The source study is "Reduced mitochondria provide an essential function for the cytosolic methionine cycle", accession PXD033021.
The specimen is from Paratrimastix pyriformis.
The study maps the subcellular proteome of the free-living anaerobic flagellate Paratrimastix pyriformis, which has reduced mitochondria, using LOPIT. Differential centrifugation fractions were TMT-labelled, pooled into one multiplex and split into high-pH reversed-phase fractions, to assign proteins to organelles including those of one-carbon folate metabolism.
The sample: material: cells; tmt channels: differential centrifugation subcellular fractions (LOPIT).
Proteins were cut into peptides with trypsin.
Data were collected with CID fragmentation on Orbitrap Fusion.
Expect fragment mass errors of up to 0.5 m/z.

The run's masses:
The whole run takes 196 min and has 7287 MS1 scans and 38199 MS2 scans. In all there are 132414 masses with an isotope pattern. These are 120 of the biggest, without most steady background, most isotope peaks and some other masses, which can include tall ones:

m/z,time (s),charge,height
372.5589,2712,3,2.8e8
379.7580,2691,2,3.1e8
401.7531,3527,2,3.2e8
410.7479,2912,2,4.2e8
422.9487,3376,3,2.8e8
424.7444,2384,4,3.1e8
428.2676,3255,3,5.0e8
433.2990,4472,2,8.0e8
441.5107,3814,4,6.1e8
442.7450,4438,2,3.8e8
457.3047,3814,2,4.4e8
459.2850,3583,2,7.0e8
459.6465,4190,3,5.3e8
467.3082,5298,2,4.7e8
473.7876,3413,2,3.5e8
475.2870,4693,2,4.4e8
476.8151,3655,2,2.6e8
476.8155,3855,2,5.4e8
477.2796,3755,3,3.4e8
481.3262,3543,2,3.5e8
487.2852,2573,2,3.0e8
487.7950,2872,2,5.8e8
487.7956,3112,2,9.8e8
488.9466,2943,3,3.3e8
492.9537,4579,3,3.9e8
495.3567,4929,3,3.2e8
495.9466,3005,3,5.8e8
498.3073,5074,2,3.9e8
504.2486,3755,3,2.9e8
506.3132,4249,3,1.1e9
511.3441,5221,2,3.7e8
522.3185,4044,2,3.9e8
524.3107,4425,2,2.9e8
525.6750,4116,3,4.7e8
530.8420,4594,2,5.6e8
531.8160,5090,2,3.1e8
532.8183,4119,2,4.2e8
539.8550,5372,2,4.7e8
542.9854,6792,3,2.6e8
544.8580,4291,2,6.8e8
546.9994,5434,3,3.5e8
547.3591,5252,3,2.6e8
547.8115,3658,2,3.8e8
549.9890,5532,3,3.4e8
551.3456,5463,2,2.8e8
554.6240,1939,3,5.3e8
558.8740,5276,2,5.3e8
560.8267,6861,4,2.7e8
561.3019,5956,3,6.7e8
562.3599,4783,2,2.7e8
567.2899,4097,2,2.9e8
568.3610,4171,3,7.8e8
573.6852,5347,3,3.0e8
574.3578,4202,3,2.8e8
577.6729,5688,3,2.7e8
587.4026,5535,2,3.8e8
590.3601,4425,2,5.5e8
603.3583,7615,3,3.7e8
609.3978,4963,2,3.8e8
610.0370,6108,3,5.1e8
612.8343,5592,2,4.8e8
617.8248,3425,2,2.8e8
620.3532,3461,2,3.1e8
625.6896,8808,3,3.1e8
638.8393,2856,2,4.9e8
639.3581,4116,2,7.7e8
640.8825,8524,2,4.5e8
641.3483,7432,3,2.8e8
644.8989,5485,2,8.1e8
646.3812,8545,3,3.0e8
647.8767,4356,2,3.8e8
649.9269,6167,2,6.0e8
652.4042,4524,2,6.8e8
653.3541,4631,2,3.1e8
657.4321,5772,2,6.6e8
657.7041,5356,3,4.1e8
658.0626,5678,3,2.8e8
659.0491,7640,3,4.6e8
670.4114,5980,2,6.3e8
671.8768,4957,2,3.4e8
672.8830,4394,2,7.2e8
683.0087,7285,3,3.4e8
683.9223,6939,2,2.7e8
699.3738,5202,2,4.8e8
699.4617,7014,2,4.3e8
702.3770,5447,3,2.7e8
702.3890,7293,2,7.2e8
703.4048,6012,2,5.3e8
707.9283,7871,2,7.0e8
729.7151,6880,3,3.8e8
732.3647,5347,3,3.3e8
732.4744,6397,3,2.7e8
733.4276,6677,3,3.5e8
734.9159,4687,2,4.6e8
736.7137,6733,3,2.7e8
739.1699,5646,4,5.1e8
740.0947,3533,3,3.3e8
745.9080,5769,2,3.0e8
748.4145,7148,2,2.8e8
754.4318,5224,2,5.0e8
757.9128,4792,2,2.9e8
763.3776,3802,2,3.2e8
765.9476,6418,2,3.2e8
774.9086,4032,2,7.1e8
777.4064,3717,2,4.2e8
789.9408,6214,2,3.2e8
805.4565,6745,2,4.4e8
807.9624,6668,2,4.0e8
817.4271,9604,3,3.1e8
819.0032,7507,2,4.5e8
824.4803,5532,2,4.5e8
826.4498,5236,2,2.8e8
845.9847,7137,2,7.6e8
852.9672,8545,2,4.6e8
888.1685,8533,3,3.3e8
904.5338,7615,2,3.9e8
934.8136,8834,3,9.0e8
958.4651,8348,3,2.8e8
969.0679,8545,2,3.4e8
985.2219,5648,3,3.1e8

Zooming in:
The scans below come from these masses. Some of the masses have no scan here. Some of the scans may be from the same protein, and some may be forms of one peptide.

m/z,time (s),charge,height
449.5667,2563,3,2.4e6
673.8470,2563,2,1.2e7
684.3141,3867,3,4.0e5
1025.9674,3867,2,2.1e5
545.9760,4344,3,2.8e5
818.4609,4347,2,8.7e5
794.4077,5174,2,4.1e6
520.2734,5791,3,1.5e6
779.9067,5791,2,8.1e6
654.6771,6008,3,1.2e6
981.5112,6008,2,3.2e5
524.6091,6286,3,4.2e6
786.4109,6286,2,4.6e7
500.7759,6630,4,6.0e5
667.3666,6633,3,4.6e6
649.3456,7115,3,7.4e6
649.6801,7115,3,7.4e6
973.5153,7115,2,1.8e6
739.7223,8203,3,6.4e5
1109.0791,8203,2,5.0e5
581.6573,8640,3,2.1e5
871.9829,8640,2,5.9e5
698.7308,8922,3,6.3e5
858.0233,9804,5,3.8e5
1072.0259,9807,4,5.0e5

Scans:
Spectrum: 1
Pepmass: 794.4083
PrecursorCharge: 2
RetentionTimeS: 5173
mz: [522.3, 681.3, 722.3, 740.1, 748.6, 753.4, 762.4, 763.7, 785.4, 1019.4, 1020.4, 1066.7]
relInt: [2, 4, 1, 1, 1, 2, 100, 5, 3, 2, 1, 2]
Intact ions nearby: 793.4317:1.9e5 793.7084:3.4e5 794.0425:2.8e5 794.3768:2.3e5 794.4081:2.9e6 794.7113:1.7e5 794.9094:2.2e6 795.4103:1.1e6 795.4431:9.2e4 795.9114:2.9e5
Assigned peaks: 522.3 [b2 +[TMT6plex]-YE] | 785.4 [precursor-H2O^2]
Matches:
  [TMT6plex]-YETVTLC[Carbamidomethyl]GM[Oxidation]IR (60%)

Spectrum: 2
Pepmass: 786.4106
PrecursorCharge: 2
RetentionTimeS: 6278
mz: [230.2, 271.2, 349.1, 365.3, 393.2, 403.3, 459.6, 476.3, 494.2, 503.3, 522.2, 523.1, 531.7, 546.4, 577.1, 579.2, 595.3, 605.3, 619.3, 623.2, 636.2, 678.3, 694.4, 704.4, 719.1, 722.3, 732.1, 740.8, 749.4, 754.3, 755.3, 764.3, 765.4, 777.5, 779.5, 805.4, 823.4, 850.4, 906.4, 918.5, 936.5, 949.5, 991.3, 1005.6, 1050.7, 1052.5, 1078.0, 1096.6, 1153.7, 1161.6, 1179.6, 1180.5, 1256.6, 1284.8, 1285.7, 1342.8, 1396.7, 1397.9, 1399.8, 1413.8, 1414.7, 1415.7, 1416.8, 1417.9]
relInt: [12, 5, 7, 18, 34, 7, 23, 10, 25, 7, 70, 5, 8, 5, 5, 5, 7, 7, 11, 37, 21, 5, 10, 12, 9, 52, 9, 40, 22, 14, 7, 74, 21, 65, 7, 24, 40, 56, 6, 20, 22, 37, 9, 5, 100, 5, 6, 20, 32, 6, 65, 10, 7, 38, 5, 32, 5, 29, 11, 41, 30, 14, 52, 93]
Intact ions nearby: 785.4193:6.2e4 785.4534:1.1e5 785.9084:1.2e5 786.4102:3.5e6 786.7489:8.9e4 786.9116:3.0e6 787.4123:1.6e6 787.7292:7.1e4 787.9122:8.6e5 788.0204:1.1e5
Assigned peaks: 476.3 [y4] | 636.2 [y5 +C[Carbamidomethyl]] | 749.4 [y6 +L] | 850.4 [y7 +T] | 949.5 [y8 +V] | 1050.7 [y9 +T] | 1179.6 [y10 +E] | 393.2 [b1 +[TMT6plex]-Y] | 522.2 [b2 +E] | 623.2 [b3 +T] | 722.3 [b4 +V] | 823.4 [b5 +T] | 936.5 [b6 +L] | 1096.6 [b7 +C[Carbamidomethyl]] | 1153.7 [b8 +G] | 271.2 [y2-NH3] | 619.3 [y5-NH3] | 1161.6 [y10-H2O] | 605.3 [b3-H2O] | 704.4 [b4-H2O] | 805.4 [b5-H2O] | 918.5 [b6-H2O] | 365.3 [a1] | 494.2 [a2] | 595.3 [a3] | 694.4 [a4] | 1256.6 [a9] | 777.5 [precursor-H2O^2] | 523.1 [b2+i] | 1180.5 [y10+i]
Matches:
  [TMT6plex]-YETVTLC[Carbamidomethyl]GMIR (99%)

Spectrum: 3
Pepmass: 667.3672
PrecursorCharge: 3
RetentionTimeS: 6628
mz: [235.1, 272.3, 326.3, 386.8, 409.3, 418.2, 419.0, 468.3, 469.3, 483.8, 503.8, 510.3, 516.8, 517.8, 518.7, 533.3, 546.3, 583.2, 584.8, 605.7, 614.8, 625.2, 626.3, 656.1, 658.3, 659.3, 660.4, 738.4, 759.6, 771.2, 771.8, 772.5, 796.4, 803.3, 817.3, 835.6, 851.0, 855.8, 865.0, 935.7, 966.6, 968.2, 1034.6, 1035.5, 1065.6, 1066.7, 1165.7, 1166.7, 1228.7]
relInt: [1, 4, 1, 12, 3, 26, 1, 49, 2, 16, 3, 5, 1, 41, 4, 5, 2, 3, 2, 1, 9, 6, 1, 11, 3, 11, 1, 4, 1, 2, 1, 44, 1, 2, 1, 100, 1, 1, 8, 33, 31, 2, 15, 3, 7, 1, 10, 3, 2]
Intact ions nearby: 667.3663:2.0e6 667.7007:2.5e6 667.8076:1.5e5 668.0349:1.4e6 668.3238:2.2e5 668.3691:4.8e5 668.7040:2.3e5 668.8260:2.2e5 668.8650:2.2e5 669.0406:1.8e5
Assigned peaks: 272.3 [y2 +PR] | 409.3 [y3 +H] | 510.3 [y4 +T] | 625.2 [y5 +D] | 738.4 [y6 +L] | 835.6 [y7 +P] | 418.2 [y7^2] | 966.6 [y8 +M] | 483.8 [y8^2] | 1065.6 [y9 +V] | 533.3 [y9^2] | 1228.7 [y10 +Y] | 614.8 [y10^2] | 546.3 [b4] | 659.3 [b5 +L] | 772.5 [b6 +L] | 386.8 [b6^2] | 935.7 [b7 +Y] | 468.3 [b7^2] | 1034.6 [b8 +V] | 517.8 [b8^2] | 1165.7 [b9 +M] | 865.0 [b14^2] | 626.3 [y5+i] | 660.4 [b5+i] | 1035.5 [b8+i] | 1066.7 [y9+i] | 1166.7 [b9+i]
Matches:
  [TMT6plex]-SATGLLYVMPLDTHPR (99%)

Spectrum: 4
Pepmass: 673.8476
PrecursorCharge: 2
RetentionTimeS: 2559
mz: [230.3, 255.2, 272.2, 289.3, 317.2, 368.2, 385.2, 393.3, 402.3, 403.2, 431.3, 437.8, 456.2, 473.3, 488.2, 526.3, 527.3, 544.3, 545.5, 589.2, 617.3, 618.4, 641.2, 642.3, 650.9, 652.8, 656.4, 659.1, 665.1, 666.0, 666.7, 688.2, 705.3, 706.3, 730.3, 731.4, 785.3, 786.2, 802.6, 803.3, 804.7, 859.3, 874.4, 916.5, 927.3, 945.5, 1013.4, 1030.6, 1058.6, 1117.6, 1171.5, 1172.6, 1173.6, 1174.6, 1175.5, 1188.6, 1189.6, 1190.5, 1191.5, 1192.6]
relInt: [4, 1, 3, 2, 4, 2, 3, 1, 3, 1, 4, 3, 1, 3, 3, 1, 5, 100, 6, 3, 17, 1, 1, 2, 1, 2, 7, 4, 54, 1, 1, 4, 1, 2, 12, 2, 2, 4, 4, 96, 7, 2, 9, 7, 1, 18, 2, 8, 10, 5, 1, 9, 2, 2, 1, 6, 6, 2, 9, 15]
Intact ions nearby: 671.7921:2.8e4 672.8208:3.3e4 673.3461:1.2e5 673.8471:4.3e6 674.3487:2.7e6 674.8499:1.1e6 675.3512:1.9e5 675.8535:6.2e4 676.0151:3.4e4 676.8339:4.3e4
Assigned peaks: 402.3 [y3 +LNR] | 473.3 [y4 +A] | 544.3 [y5 +A] | 730.3 [y7 +AD] | 916.5 [y9 +GE] | 317.2 [b1 +[TMT6plex]-S] | 431.3 [b2 +N] | 488.2 [b3 +G] | 617.3 [b4 +E] | 688.2 [b5 +A] | 803.3 [b6 +D] | 874.4 [b7 +A] | 945.5 [b8 +A] | 1058.6 [b9 +L] | 1172.6 [b10 +N] | 272.2 [y2-NH3] | 385.2 [y3-NH3] | 527.3 [y5-NH3] | 642.3 [y6-NH3] | 785.3 [b6-H2O] | 786.2 [b6-NH3] | 589.2 [a4] | 665.1 [precursor-H2O^2] | 545.5 [y5+i] | 618.4 [b4+i] | 731.4 [y7+i] | 1173.6 [b10+i]
Matches:
  [TMT6plex]-SNGEADAALNR (99%)

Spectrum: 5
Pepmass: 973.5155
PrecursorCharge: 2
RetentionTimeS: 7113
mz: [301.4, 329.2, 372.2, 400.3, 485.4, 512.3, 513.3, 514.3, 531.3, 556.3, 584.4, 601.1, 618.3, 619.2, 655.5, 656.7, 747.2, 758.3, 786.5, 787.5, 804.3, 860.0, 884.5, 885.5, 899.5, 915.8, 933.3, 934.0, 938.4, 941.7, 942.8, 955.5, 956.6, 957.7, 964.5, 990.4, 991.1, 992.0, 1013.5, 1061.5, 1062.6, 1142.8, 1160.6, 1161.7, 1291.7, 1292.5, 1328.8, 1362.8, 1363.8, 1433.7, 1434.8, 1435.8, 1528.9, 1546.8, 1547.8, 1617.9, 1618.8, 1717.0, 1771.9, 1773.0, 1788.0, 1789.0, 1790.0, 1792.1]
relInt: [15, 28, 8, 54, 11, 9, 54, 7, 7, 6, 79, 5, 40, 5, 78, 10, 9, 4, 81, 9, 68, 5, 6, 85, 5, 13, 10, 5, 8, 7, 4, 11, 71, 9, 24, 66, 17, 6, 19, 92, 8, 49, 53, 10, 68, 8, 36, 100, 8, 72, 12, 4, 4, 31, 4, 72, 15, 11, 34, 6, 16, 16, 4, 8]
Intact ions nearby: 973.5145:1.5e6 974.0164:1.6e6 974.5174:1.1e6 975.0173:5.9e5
Assigned peaks: 531.3 [y4] | 618.3 [y5 +S] | 804.3 [y7 +GE] | 933.3 [y8 +E] | 990.4 [y9 +G] | 1061.5 [y10 +A] | 1160.6 [y11 +V] | 1291.7 [y12 +M] | 1362.8 [y13 +A] | 1433.7 [y14 +A] | 1546.8 [y15 +L] | 1617.9 [y16 +A] | 329.2 [b1 +[TMT6plex]-V] | 400.3 [b2 +A] | 513.3 [b3 +L] | 584.4 [b4 +A] | 655.5 [b5 +A] | 786.5 [b6 +M] | 885.5 [b7 +V] | 956.6 [b8 +A] | 1013.5 [b9 +G] | 1328.8 [b12 +EGE] | 1528.9 [b14 +SL] | 1771.9 [b16 +QD] | 301.4 [a1] | 372.2 [a2] | 485.4 [a3] | 556.3 [a4] | 964.5 [precursor-H2O^2] | 619.2 [y5+i] | 787.5 [b6+i] | 957.7 [b8+i] | 1062.6 [y10+i] | 1161.7 [y11+i] | 1292.5 [y12+i] | 1363.8 [y13+i] | 1434.8 [y14+i] | 1547.8 [y15+i] | 1618.8 [y16+i] | 1773.0 [b16+i]
Matches:
  [TMT6plex]-VALAAMVAGEGESLQDR (99%)

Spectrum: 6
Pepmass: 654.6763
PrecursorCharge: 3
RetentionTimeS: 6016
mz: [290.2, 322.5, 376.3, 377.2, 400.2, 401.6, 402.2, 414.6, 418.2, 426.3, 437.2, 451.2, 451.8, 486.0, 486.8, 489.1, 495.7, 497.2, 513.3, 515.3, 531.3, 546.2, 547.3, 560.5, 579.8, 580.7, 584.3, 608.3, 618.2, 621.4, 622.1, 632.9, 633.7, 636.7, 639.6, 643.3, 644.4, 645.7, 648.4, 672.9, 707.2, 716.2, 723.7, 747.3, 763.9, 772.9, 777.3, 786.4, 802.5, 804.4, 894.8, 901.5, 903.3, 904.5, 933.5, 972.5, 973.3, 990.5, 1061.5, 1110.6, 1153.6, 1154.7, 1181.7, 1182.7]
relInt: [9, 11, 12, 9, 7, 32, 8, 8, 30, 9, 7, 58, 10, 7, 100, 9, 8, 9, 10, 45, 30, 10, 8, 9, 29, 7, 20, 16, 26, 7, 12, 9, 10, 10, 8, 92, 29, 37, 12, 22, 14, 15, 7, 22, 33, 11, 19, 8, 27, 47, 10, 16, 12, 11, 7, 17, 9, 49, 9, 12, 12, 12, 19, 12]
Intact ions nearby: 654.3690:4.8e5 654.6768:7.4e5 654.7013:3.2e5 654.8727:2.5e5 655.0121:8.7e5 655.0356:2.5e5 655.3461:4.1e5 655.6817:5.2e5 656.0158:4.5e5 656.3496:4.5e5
Relative to scan 5, the neutral mass is about 15.99 Da heavier. Recurring here: that scan's b3, b4, y5, y7, y8, y9 and y10. Moved by the same mass: scan 5's b6 to 802.5, b7 to 901.5, b8 to 972.5.
Assigned peaks: 290.2 [y2 +DR] | 418.2 [y3 +Q] | 618.2 [y5 +SL] | 747.3 [y6 +E] | 804.4 [y7 +G] | 933.5 [y8 +E] | 990.5 [y9 +G] | 495.7 [y9^2] | 1061.5 [y10 +A] | 513.3 [b3 +[TMT6plex]-VAL] | 584.3 [b4 +A] | 802.5 [b6 +AM[Oxidation]] | 901.5 [b7 +V] | 972.5 [b8 +A] | 486.8 [b8^2] | 515.3 [b9^2 +G] | 579.8 [b10^2 +E] | 608.3 [b11^2 +G] | 672.9 [b12^2 +E] | 894.8 [b16^2] | 786.4 [y7-H2O] | 763.9 [b14-H2O^2] | 531.3 [y4 or y10^2] | 716.2 [b13^2 or y14-H2O^2] | 772.9 [b14^2 or y15-H2O^2] | 973.3 [b8+i]
Matches:
  [TMT6plex]-VALAAM[Oxidation]VAGEGESLQDR (99%)

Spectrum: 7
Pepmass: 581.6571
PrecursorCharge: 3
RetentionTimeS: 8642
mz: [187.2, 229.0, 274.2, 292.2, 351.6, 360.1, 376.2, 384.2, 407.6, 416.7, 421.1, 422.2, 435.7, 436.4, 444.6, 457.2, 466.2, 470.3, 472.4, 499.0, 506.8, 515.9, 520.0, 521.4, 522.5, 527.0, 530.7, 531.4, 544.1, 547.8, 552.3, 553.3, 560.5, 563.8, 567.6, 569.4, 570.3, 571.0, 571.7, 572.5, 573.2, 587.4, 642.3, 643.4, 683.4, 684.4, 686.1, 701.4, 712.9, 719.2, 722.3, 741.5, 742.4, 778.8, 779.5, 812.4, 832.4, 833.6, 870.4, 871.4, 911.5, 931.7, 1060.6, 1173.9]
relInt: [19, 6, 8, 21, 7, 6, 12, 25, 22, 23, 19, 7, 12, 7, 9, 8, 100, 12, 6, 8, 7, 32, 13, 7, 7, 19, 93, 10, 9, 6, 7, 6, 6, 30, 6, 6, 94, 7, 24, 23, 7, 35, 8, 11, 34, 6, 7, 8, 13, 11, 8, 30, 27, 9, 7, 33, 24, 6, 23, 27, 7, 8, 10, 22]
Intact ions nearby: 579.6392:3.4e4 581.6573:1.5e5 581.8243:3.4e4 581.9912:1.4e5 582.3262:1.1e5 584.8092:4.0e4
Assigned peaks: 187.2 [y2 +PA] | 570.3 [y6] | 683.4 [y7 +L] | 812.4 [y8 +E] | 911.5 [y9 +V] | 832.4 [b6] | 416.7 [b6^2] | 466.2 [b7^2 +V] | 1060.6 [b8 +E] | 530.7 [b8^2] | 587.4 [b9^2 +L] | 778.8 [b13^2] | 552.3 [y6-H2O] | 701.4 [b5-H2O] | 712.9 [b12-H2O^2 or y14-H2O^2] | 684.4 [y7+i]
Matches:
  [TMT6plex]-AVSMTLVELPTANPA (90%)

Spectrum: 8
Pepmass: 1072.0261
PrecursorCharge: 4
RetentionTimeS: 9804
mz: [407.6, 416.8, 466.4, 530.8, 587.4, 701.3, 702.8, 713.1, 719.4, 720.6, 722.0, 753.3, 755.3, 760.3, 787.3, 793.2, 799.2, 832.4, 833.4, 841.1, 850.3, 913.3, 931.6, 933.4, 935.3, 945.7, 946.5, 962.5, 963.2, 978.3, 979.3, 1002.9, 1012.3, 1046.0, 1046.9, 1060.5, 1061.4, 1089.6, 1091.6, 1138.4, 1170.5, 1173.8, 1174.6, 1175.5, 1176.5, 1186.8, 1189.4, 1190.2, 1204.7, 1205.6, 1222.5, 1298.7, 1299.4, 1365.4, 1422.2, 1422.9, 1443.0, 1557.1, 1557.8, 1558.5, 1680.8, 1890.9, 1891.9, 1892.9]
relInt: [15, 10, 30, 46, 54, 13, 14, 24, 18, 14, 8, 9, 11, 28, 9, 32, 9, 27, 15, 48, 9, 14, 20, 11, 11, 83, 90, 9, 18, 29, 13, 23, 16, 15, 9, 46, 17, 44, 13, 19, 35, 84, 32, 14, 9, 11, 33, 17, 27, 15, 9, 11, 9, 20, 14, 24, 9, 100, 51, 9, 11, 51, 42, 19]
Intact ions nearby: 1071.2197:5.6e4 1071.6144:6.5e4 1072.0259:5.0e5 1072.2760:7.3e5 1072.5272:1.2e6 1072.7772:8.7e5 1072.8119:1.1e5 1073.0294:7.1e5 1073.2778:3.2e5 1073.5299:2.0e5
Relative to scan 7, this peptide measures about 2542.13 Da heavier. Shared peaks include scan 7's b6, b6^2, b7^2, b8, b8^2 and b9^2.
Assigned peaks: 978.3 [y8] | 1138.4 [y9 +C[Carbamidomethyl]] | 1680.8 [y14] | 841.1 [y14^2] | 1890.9 [y16 +PL] | 1046.0 [y18^2 +SI] | 1365.4 [y25^2] | 1422.2 [y26^2 +N] | 719.4 [b5] | 832.4 [b6 +L] | 416.8 [b6^2] | 931.6 [b7 +V] | 466.4 [b7^2] | 1060.5 [b8 +E] | 530.8 [b8^2] | 1173.8 [b9 +L] | 587.4 [b9^2] | 1443.0 [b12 +PTA] | 1012.3 [b18^2] | 701.3 [b5-H2O] | 1189.4 [b22-H2O^2] | 1557.1 [y29^2 or b13] | 833.4 [b6+i] | 979.3 [y8+i] | 1061.4 [b8+i] | 1174.6 [b9+i] | 1891.9 [y16+i]
Matches:
  [TMT6plex]-AVSMTLVELPTANPAQAVTASIPLPNEAMC[Carbamidomethyl]PDDQSTC[Carbamidomethyl]R (90%)

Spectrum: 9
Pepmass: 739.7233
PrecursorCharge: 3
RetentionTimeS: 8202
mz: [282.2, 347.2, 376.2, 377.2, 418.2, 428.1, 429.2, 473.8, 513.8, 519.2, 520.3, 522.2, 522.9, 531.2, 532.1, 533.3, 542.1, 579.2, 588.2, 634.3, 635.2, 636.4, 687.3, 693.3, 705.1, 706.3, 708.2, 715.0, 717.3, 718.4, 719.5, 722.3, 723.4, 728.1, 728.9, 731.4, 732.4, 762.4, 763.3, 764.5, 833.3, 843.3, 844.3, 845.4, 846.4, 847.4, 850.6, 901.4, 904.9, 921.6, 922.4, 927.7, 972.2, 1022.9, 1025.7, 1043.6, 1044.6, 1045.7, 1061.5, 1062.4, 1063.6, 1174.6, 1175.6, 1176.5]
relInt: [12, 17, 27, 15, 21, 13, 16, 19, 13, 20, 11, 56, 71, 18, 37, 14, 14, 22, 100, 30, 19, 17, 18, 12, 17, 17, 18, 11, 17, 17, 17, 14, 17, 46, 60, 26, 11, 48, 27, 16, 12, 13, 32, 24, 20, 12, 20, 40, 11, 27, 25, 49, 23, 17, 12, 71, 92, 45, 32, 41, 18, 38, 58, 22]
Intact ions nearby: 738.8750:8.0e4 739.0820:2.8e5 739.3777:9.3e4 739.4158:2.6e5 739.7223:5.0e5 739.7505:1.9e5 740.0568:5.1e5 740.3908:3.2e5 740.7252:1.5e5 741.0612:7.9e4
Assigned peaks: 347.2 [y3 +ATR] | 418.2 [y4 +A] | 519.2 [y5 +T] | 762.4 [y7 +GW] | 833.3 [y8 +A] | 1043.6 [y10 +PL] | 522.2 [y10^2] | 634.3 [b4] | 731.4 [b5 +P] | 1061.5 [b9] | 1174.6 [b10 +I] | 588.2 [b10^2] | 687.3 [y6-H2O] | 719.5 [b13-H2O^2] | 473.8 [y9^2 or b8^2] | 732.4 [b5+i] | 763.3 [y7+i]
Matches:
  [TMT6plex]-AAFDPSGADIPLAGWTAATR (99%)

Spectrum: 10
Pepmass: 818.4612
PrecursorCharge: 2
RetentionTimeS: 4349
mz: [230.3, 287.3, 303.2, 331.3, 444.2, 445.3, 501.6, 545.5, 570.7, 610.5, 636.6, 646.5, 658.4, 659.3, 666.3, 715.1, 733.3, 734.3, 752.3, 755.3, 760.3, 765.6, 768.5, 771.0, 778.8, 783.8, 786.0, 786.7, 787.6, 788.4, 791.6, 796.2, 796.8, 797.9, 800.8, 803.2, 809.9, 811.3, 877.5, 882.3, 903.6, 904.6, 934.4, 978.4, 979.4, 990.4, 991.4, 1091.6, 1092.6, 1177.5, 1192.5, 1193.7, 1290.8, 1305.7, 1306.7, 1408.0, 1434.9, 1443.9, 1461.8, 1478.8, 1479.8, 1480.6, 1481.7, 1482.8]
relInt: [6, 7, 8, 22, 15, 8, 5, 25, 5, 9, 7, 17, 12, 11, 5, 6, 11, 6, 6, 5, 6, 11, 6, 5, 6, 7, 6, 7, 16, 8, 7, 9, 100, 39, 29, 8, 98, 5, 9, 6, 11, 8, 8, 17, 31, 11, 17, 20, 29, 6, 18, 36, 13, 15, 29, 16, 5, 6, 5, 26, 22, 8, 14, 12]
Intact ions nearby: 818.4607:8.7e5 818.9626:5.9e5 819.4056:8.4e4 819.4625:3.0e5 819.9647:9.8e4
Assigned peaks: 658.4 [y6] | 903.6 [y9 +SGT] | 990.4 [y10 +S] | 1091.6 [y11 +T] | 1192.5 [y12 +T] | 1305.7 [y13 +L] | 331.3 [b1 +[TMT6plex]-T] | 444.2 [b2 +L] | 545.5 [b3 +T] | 646.5 [b4 +T] | 733.3 [b5 +S] | 877.5 [b7 +SG] | 978.4 [b8 +T] | 1461.8 [b13] | 1443.9 [b13-H2O] | 303.2 [a1] | 734.3 [b5+i]
Matches:
  [TMT6plex]-TLTTSSGTPTLATR (99%)

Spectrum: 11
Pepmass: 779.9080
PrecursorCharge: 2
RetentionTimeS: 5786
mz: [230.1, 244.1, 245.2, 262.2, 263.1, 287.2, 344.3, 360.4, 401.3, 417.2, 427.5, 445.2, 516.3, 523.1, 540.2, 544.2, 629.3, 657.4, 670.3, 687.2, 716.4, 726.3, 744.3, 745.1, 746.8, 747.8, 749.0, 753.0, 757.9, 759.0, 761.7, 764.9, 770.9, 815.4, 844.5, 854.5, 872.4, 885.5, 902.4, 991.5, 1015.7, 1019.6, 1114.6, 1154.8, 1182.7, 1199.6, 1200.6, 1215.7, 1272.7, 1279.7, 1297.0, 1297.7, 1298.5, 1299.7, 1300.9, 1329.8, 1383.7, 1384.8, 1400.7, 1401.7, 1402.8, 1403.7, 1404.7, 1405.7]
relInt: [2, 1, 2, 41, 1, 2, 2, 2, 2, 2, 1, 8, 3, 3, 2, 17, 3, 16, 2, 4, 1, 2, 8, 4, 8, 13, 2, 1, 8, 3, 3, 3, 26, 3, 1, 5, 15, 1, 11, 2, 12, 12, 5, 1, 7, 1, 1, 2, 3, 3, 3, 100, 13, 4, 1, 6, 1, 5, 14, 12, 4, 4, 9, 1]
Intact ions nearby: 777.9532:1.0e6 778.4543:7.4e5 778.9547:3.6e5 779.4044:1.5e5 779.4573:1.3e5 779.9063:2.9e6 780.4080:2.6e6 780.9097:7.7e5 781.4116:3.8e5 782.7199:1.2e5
Assigned peaks: 262.2 [y2 +SR] | 540.2 [y4 +YD] | 687.2 [y5 +F] | 815.4 [y6 +Q] | 902.4 [y7 +S] | 1015.7 [y8 +L] | 1114.6 [y9 +V] | 1272.7 [y11 +GT] | 344.3 [b2 +[TMT6plex]-GG] | 445.2 [b3 +T] | 544.2 [b4 +V] | 657.4 [b5 +L] | 744.3 [b6 +S] | 872.4 [b7 +Q] | 1019.6 [b8 +F] | 1182.7 [b9 +Y] | 1297.7 [b10 +D] | 1384.8 [b11 +S] | 245.2 [y2-NH3] | 523.1 [y4-NH3] | 854.5 [b7-H2O] | 1279.7 [b10-H2O] | 516.3 [a4] | 629.3 [a5] | 770.9 [precursor-H2O^2] | 1298.5 [b10+i]
Matches:
  [TMT6plex]-GGTVLSQFYDSR (99%)

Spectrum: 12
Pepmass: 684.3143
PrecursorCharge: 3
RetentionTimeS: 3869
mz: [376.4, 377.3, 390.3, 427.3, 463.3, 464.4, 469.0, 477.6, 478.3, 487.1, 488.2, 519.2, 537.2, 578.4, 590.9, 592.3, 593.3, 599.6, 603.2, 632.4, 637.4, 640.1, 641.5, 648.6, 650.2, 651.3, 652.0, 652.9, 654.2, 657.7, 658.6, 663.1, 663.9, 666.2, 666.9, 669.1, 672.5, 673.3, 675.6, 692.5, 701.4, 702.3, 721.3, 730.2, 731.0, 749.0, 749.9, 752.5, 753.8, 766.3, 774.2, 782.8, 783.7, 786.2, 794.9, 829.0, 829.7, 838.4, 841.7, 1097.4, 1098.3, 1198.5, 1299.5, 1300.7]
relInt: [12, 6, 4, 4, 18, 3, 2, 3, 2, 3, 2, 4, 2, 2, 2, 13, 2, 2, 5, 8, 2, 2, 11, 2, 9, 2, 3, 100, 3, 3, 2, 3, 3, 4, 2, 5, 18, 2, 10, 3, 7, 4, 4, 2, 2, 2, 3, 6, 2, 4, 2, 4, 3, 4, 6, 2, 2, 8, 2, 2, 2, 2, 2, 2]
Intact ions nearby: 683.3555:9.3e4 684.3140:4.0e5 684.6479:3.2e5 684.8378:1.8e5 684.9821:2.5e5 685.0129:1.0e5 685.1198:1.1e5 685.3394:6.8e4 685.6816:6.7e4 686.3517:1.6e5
Assigned peaks: 376.4 [y1 +K[TMT6plex]] | 463.3 [y2 +S] | 592.3 [y3 +E] | 752.5 [y4 +C[Carbamidomethyl]] | 427.3 [y5^2 +T] | 657.7 [y9^2] | 701.4 [y10^2 +S] | 782.8 [y11^2 +Y] | 487.1 [b6] | 1097.4 [b11] | 1198.5 [b12 +T] | 1299.5 [b13 +T] | 794.9 [b15^2 +C[Carbamidomethyl]E] | 838.4 [b16^2 +S] | 632.4 [b7-H2O] | 641.5 [b13-H2O^2] | 721.3 [b14-H2O^2] | 650.2 [b7 or b13^2] | 464.4 [y2+i] | 593.3 [y3+i]
Matches:
  TSAGGLYSC[Carbamidomethyl]AETTC[Carbamidomethyl]ESK[TMT6plex] (99%)

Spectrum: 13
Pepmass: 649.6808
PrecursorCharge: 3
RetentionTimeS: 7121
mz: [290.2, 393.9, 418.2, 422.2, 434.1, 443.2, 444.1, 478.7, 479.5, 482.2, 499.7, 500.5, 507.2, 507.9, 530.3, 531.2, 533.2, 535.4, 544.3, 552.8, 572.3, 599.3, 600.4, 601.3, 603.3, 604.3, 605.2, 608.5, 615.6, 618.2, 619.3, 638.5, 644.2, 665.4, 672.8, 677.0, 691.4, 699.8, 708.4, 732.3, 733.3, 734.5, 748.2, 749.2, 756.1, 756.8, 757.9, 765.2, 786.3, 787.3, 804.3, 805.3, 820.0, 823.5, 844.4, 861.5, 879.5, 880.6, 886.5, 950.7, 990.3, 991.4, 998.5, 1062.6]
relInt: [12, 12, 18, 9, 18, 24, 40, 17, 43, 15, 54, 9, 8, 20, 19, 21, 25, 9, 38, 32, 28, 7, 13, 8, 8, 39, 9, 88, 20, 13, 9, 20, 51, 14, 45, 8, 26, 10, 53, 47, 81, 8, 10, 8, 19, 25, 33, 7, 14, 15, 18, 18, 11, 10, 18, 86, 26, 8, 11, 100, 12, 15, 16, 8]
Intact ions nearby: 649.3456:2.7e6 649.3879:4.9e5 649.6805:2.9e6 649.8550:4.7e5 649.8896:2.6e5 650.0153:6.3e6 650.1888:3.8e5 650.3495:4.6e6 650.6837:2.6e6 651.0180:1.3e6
Assigned peaks: 290.2 [y2 +DR] | 418.2 [y3 +Q] | 618.2 [y5 +SL] | 804.3 [y7 +GE] | 990.3 [y9 +GE] | 708.4 [b13^2] | 886.5 [b16^2 +LQD] | 787.3 [y7-NH3] | 756.1 [b14-H2O^2] | 531.2 [y4 or y10^2] | 600.4 [b11^2 or y5-H2O] | 786.3 [b6 or y7-H2O]
Matches:
  [TMT6plex]-VALAAMVAGEGESLQDR as its M+1 isotope (90%)

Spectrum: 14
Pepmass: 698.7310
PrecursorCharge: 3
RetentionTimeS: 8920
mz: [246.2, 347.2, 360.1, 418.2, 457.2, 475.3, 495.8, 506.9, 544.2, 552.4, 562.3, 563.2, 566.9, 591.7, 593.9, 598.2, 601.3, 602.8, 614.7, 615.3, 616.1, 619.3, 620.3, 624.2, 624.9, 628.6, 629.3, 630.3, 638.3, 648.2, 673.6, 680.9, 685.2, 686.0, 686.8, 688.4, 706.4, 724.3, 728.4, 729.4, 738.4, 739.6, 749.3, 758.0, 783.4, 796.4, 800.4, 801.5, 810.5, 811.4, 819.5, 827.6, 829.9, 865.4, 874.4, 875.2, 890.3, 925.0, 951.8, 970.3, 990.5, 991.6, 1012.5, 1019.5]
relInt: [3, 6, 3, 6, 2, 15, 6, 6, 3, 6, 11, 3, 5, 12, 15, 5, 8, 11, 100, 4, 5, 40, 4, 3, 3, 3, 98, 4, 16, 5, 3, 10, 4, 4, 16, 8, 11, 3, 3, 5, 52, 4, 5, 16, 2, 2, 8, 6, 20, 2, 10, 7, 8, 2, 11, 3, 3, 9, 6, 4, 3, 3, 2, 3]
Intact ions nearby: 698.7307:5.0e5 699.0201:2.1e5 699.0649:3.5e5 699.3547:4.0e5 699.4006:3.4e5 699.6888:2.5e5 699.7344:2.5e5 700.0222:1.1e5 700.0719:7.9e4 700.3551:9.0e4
Assigned peaks: 246.2 [y2 +AR] | 347.2 [y3 +T] | 418.2 [y4 +A] | 475.3 [y5 +G] | 562.3 [y6 +S] | 619.3 [y7 +G] | 706.4 [y8 +S] | 819.5 [y9 +L] | 991.6 [y11 +TA] | 615.3 [b4] | 728.4 [b5 +L] | 827.6 [b6 +V] | 990.5 [b7 +Y] | 602.8 [b9^2 +LT] | 638.3 [b10^2 +A] | 738.4 [b12^2 +LS] | 874.4 [b16^2] | 925.0 [b17^2 +T] | 457.2 [y5-H2O] | 688.4 [y8-H2O] | 593.9 [b9-H2O^2] | 629.3 [b10-H2O^2] | 758.0 [b13-H2O^2] | 829.9 [b15-H2O^2] | 810.5 [b14^2 or b6-NH3] | 563.2 [y6+i] | 620.3 [y7+i]
Matches:
  [TMT6plex]-GQSLLVYLTALSGSGATAR (99%)

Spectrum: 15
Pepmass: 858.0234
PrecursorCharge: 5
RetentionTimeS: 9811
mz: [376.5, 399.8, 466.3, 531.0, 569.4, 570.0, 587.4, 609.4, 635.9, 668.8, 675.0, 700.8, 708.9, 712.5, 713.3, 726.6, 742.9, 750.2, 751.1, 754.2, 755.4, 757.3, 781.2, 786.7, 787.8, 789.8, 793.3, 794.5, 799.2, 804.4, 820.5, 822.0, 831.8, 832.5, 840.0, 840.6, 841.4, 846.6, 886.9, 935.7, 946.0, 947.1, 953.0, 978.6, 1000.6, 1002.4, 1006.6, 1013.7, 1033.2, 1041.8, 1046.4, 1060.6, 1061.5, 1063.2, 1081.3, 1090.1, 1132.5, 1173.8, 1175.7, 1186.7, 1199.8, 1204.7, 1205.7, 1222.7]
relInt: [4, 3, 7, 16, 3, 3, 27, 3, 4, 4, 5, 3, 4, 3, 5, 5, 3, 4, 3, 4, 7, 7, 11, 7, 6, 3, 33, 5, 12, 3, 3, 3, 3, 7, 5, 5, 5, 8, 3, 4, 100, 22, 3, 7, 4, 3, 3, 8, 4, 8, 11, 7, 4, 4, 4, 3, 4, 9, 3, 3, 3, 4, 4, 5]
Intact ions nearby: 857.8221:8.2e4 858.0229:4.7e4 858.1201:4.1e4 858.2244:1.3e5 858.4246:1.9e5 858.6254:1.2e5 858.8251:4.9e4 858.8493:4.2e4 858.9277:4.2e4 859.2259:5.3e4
Assigned peaks: 978.6 [y8] | 946.0 [y16^2] | 1046.4 [y18^2 +SI] | 832.5 [b6] | 1060.6 [b8 +VE] | 531.0 [b8^2] | 1173.8 [b9 +L] | 587.4 [b9^2] | 1061.5 [b8+i]
Matches:
  [TMT6plex]-AVSMTLVELPTANPAQAVTASIPLPNEAMC[Carbamidomethyl]PDDQSTC[Carbamidomethyl]R as its M+1 isotope (85%)

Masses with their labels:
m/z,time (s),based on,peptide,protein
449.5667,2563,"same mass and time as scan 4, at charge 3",[TMT6plex]-SNGEADAALNR,40S ribosomal protein S21 (A0ABQ8UJA5)
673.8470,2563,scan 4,[TMT6plex]-SNGEADAALNR,40S ribosomal protein S21 (A0ABQ8UJA5)
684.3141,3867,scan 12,TSAGGLYSC[Carbamidomethyl]AETTC[Carbamidomethyl]ESK[TMT6plex],Uncharacterized protein (A0ABQ8UHA3)
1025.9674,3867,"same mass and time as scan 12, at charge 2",TSAGGLYSC[Carbamidomethyl]AETTC[Carbamidomethyl]ESK[TMT6plex],Uncharacterized protein (A0ABQ8UHA3)
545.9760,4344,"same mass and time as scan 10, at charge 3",[TMT6plex]-TLTTSSGTPTLATR,Uncharacterized protein (A0ABQ8UHA3)
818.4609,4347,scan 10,[TMT6plex]-TLTTSSGTPTLATR,Uncharacterized protein (A0ABQ8UHA3)
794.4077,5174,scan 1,[TMT6plex]-YETVTLC[Carbamidomethyl]GM[Oxidation]IR (uncertain),"40S ribosomal protein S21 (A0ABQ8UJA5), if the peptide is right"
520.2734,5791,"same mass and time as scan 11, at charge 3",[TMT6plex]-GGTVLSQFYDSR,Uncharacterized protein (A0ABQ8UHA3)
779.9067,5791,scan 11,[TMT6plex]-GGTVLSQFYDSR,Uncharacterized protein (A0ABQ8UHA3)
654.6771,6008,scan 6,[TMT6plex]-VALAAM[Oxidation]VAGEGESLQDR,Uncharacterized protein (A0ABQ8UHA3)
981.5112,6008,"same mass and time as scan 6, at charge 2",[TMT6plex]-VALAAM[Oxidation]VAGEGESLQDR,Uncharacterized protein (A0ABQ8UHA3)
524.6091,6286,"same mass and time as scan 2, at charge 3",[TMT6plex]-YETVTLC[Carbamidomethyl]GMIR,40S ribosomal protein S21 (A0ABQ8UJA5)
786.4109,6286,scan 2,[TMT6plex]-YETVTLC[Carbamidomethyl]GMIR,40S ribosomal protein S21 (A0ABQ8UJA5)
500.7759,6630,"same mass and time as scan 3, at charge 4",[TMT6plex]-SATGLLYVMPLDTHPR,Uncharacterized protein (A0ABQ8UHA3)
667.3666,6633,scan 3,[TMT6plex]-SATGLLYVMPLDTHPR,Uncharacterized protein (A0ABQ8UHA3)
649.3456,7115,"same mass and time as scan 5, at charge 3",[TMT6plex]-VALAAMVAGEGESLQDR,Uncharacterized protein (A0ABQ8UHA3)
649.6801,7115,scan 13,[TMT6plex]-VALAAMVAGEGESLQDR as its M+1 isotope,Uncharacterized protein (A0ABQ8UHA3)
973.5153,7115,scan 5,[TMT6plex]-VALAAMVAGEGESLQDR,Uncharacterized protein (A0ABQ8UHA3)
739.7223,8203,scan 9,[TMT6plex]-AAFDPSGADIPLAGWTAATR,Uncharacterized protein (A0ABQ8UHA3)
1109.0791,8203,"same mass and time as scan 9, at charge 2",[TMT6plex]-AAFDPSGADIPLAGWTAATR,Uncharacterized protein (A0ABQ8UHA3)
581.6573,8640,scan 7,[TMT6plex]-AVSMTLVELPTANPA,Uncharacterized protein (A0ABQ8UHA3)
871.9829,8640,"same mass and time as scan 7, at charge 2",[TMT6plex]-AVSMTLVELPTANPA,Uncharacterized protein (A0ABQ8UHA3)
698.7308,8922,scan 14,[TMT6plex]-GQSLLVYLTALSGSGATAR,Uncharacterized protein (A0ABQ8UHA3)
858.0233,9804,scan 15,[TMT6plex]-AVSMTLVELPTANPAQAVTASIPLPNEAMC[Carbamidomethyl]PDDQSTC[Carbamidomethyl]R as its M+1 isotope,Uncharacterized protein (A0ABQ8UHA3)
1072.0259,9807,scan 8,[TMT6plex]-AVSMTLVELPTANPAQAVTASIPLPNEAMC[Carbamidomethyl]PDDQSTC[Carbamidomethyl]R,Uncharacterized protein (A0ABQ8UHA3)

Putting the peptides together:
- Scans 2 and 4: 2 peptides of 40S ribosomal protein S21 (PAPYR_6997, A0ABQ8UJA5). These scans cover residues 47-68 of its 81 residues. Scan 1 may belong here too.
- Scans 3, 5, 6, 7, 8, 9, 10, 11, 12, 13, 14 and 15: 9 peptides of Uncharacterized protein (PAPYR_5575, A0ABQ8UHA3). These scans cover residues 227-243, 411-424, 449-460, 511-564, 655-674 and 680-715 of its 936 residues.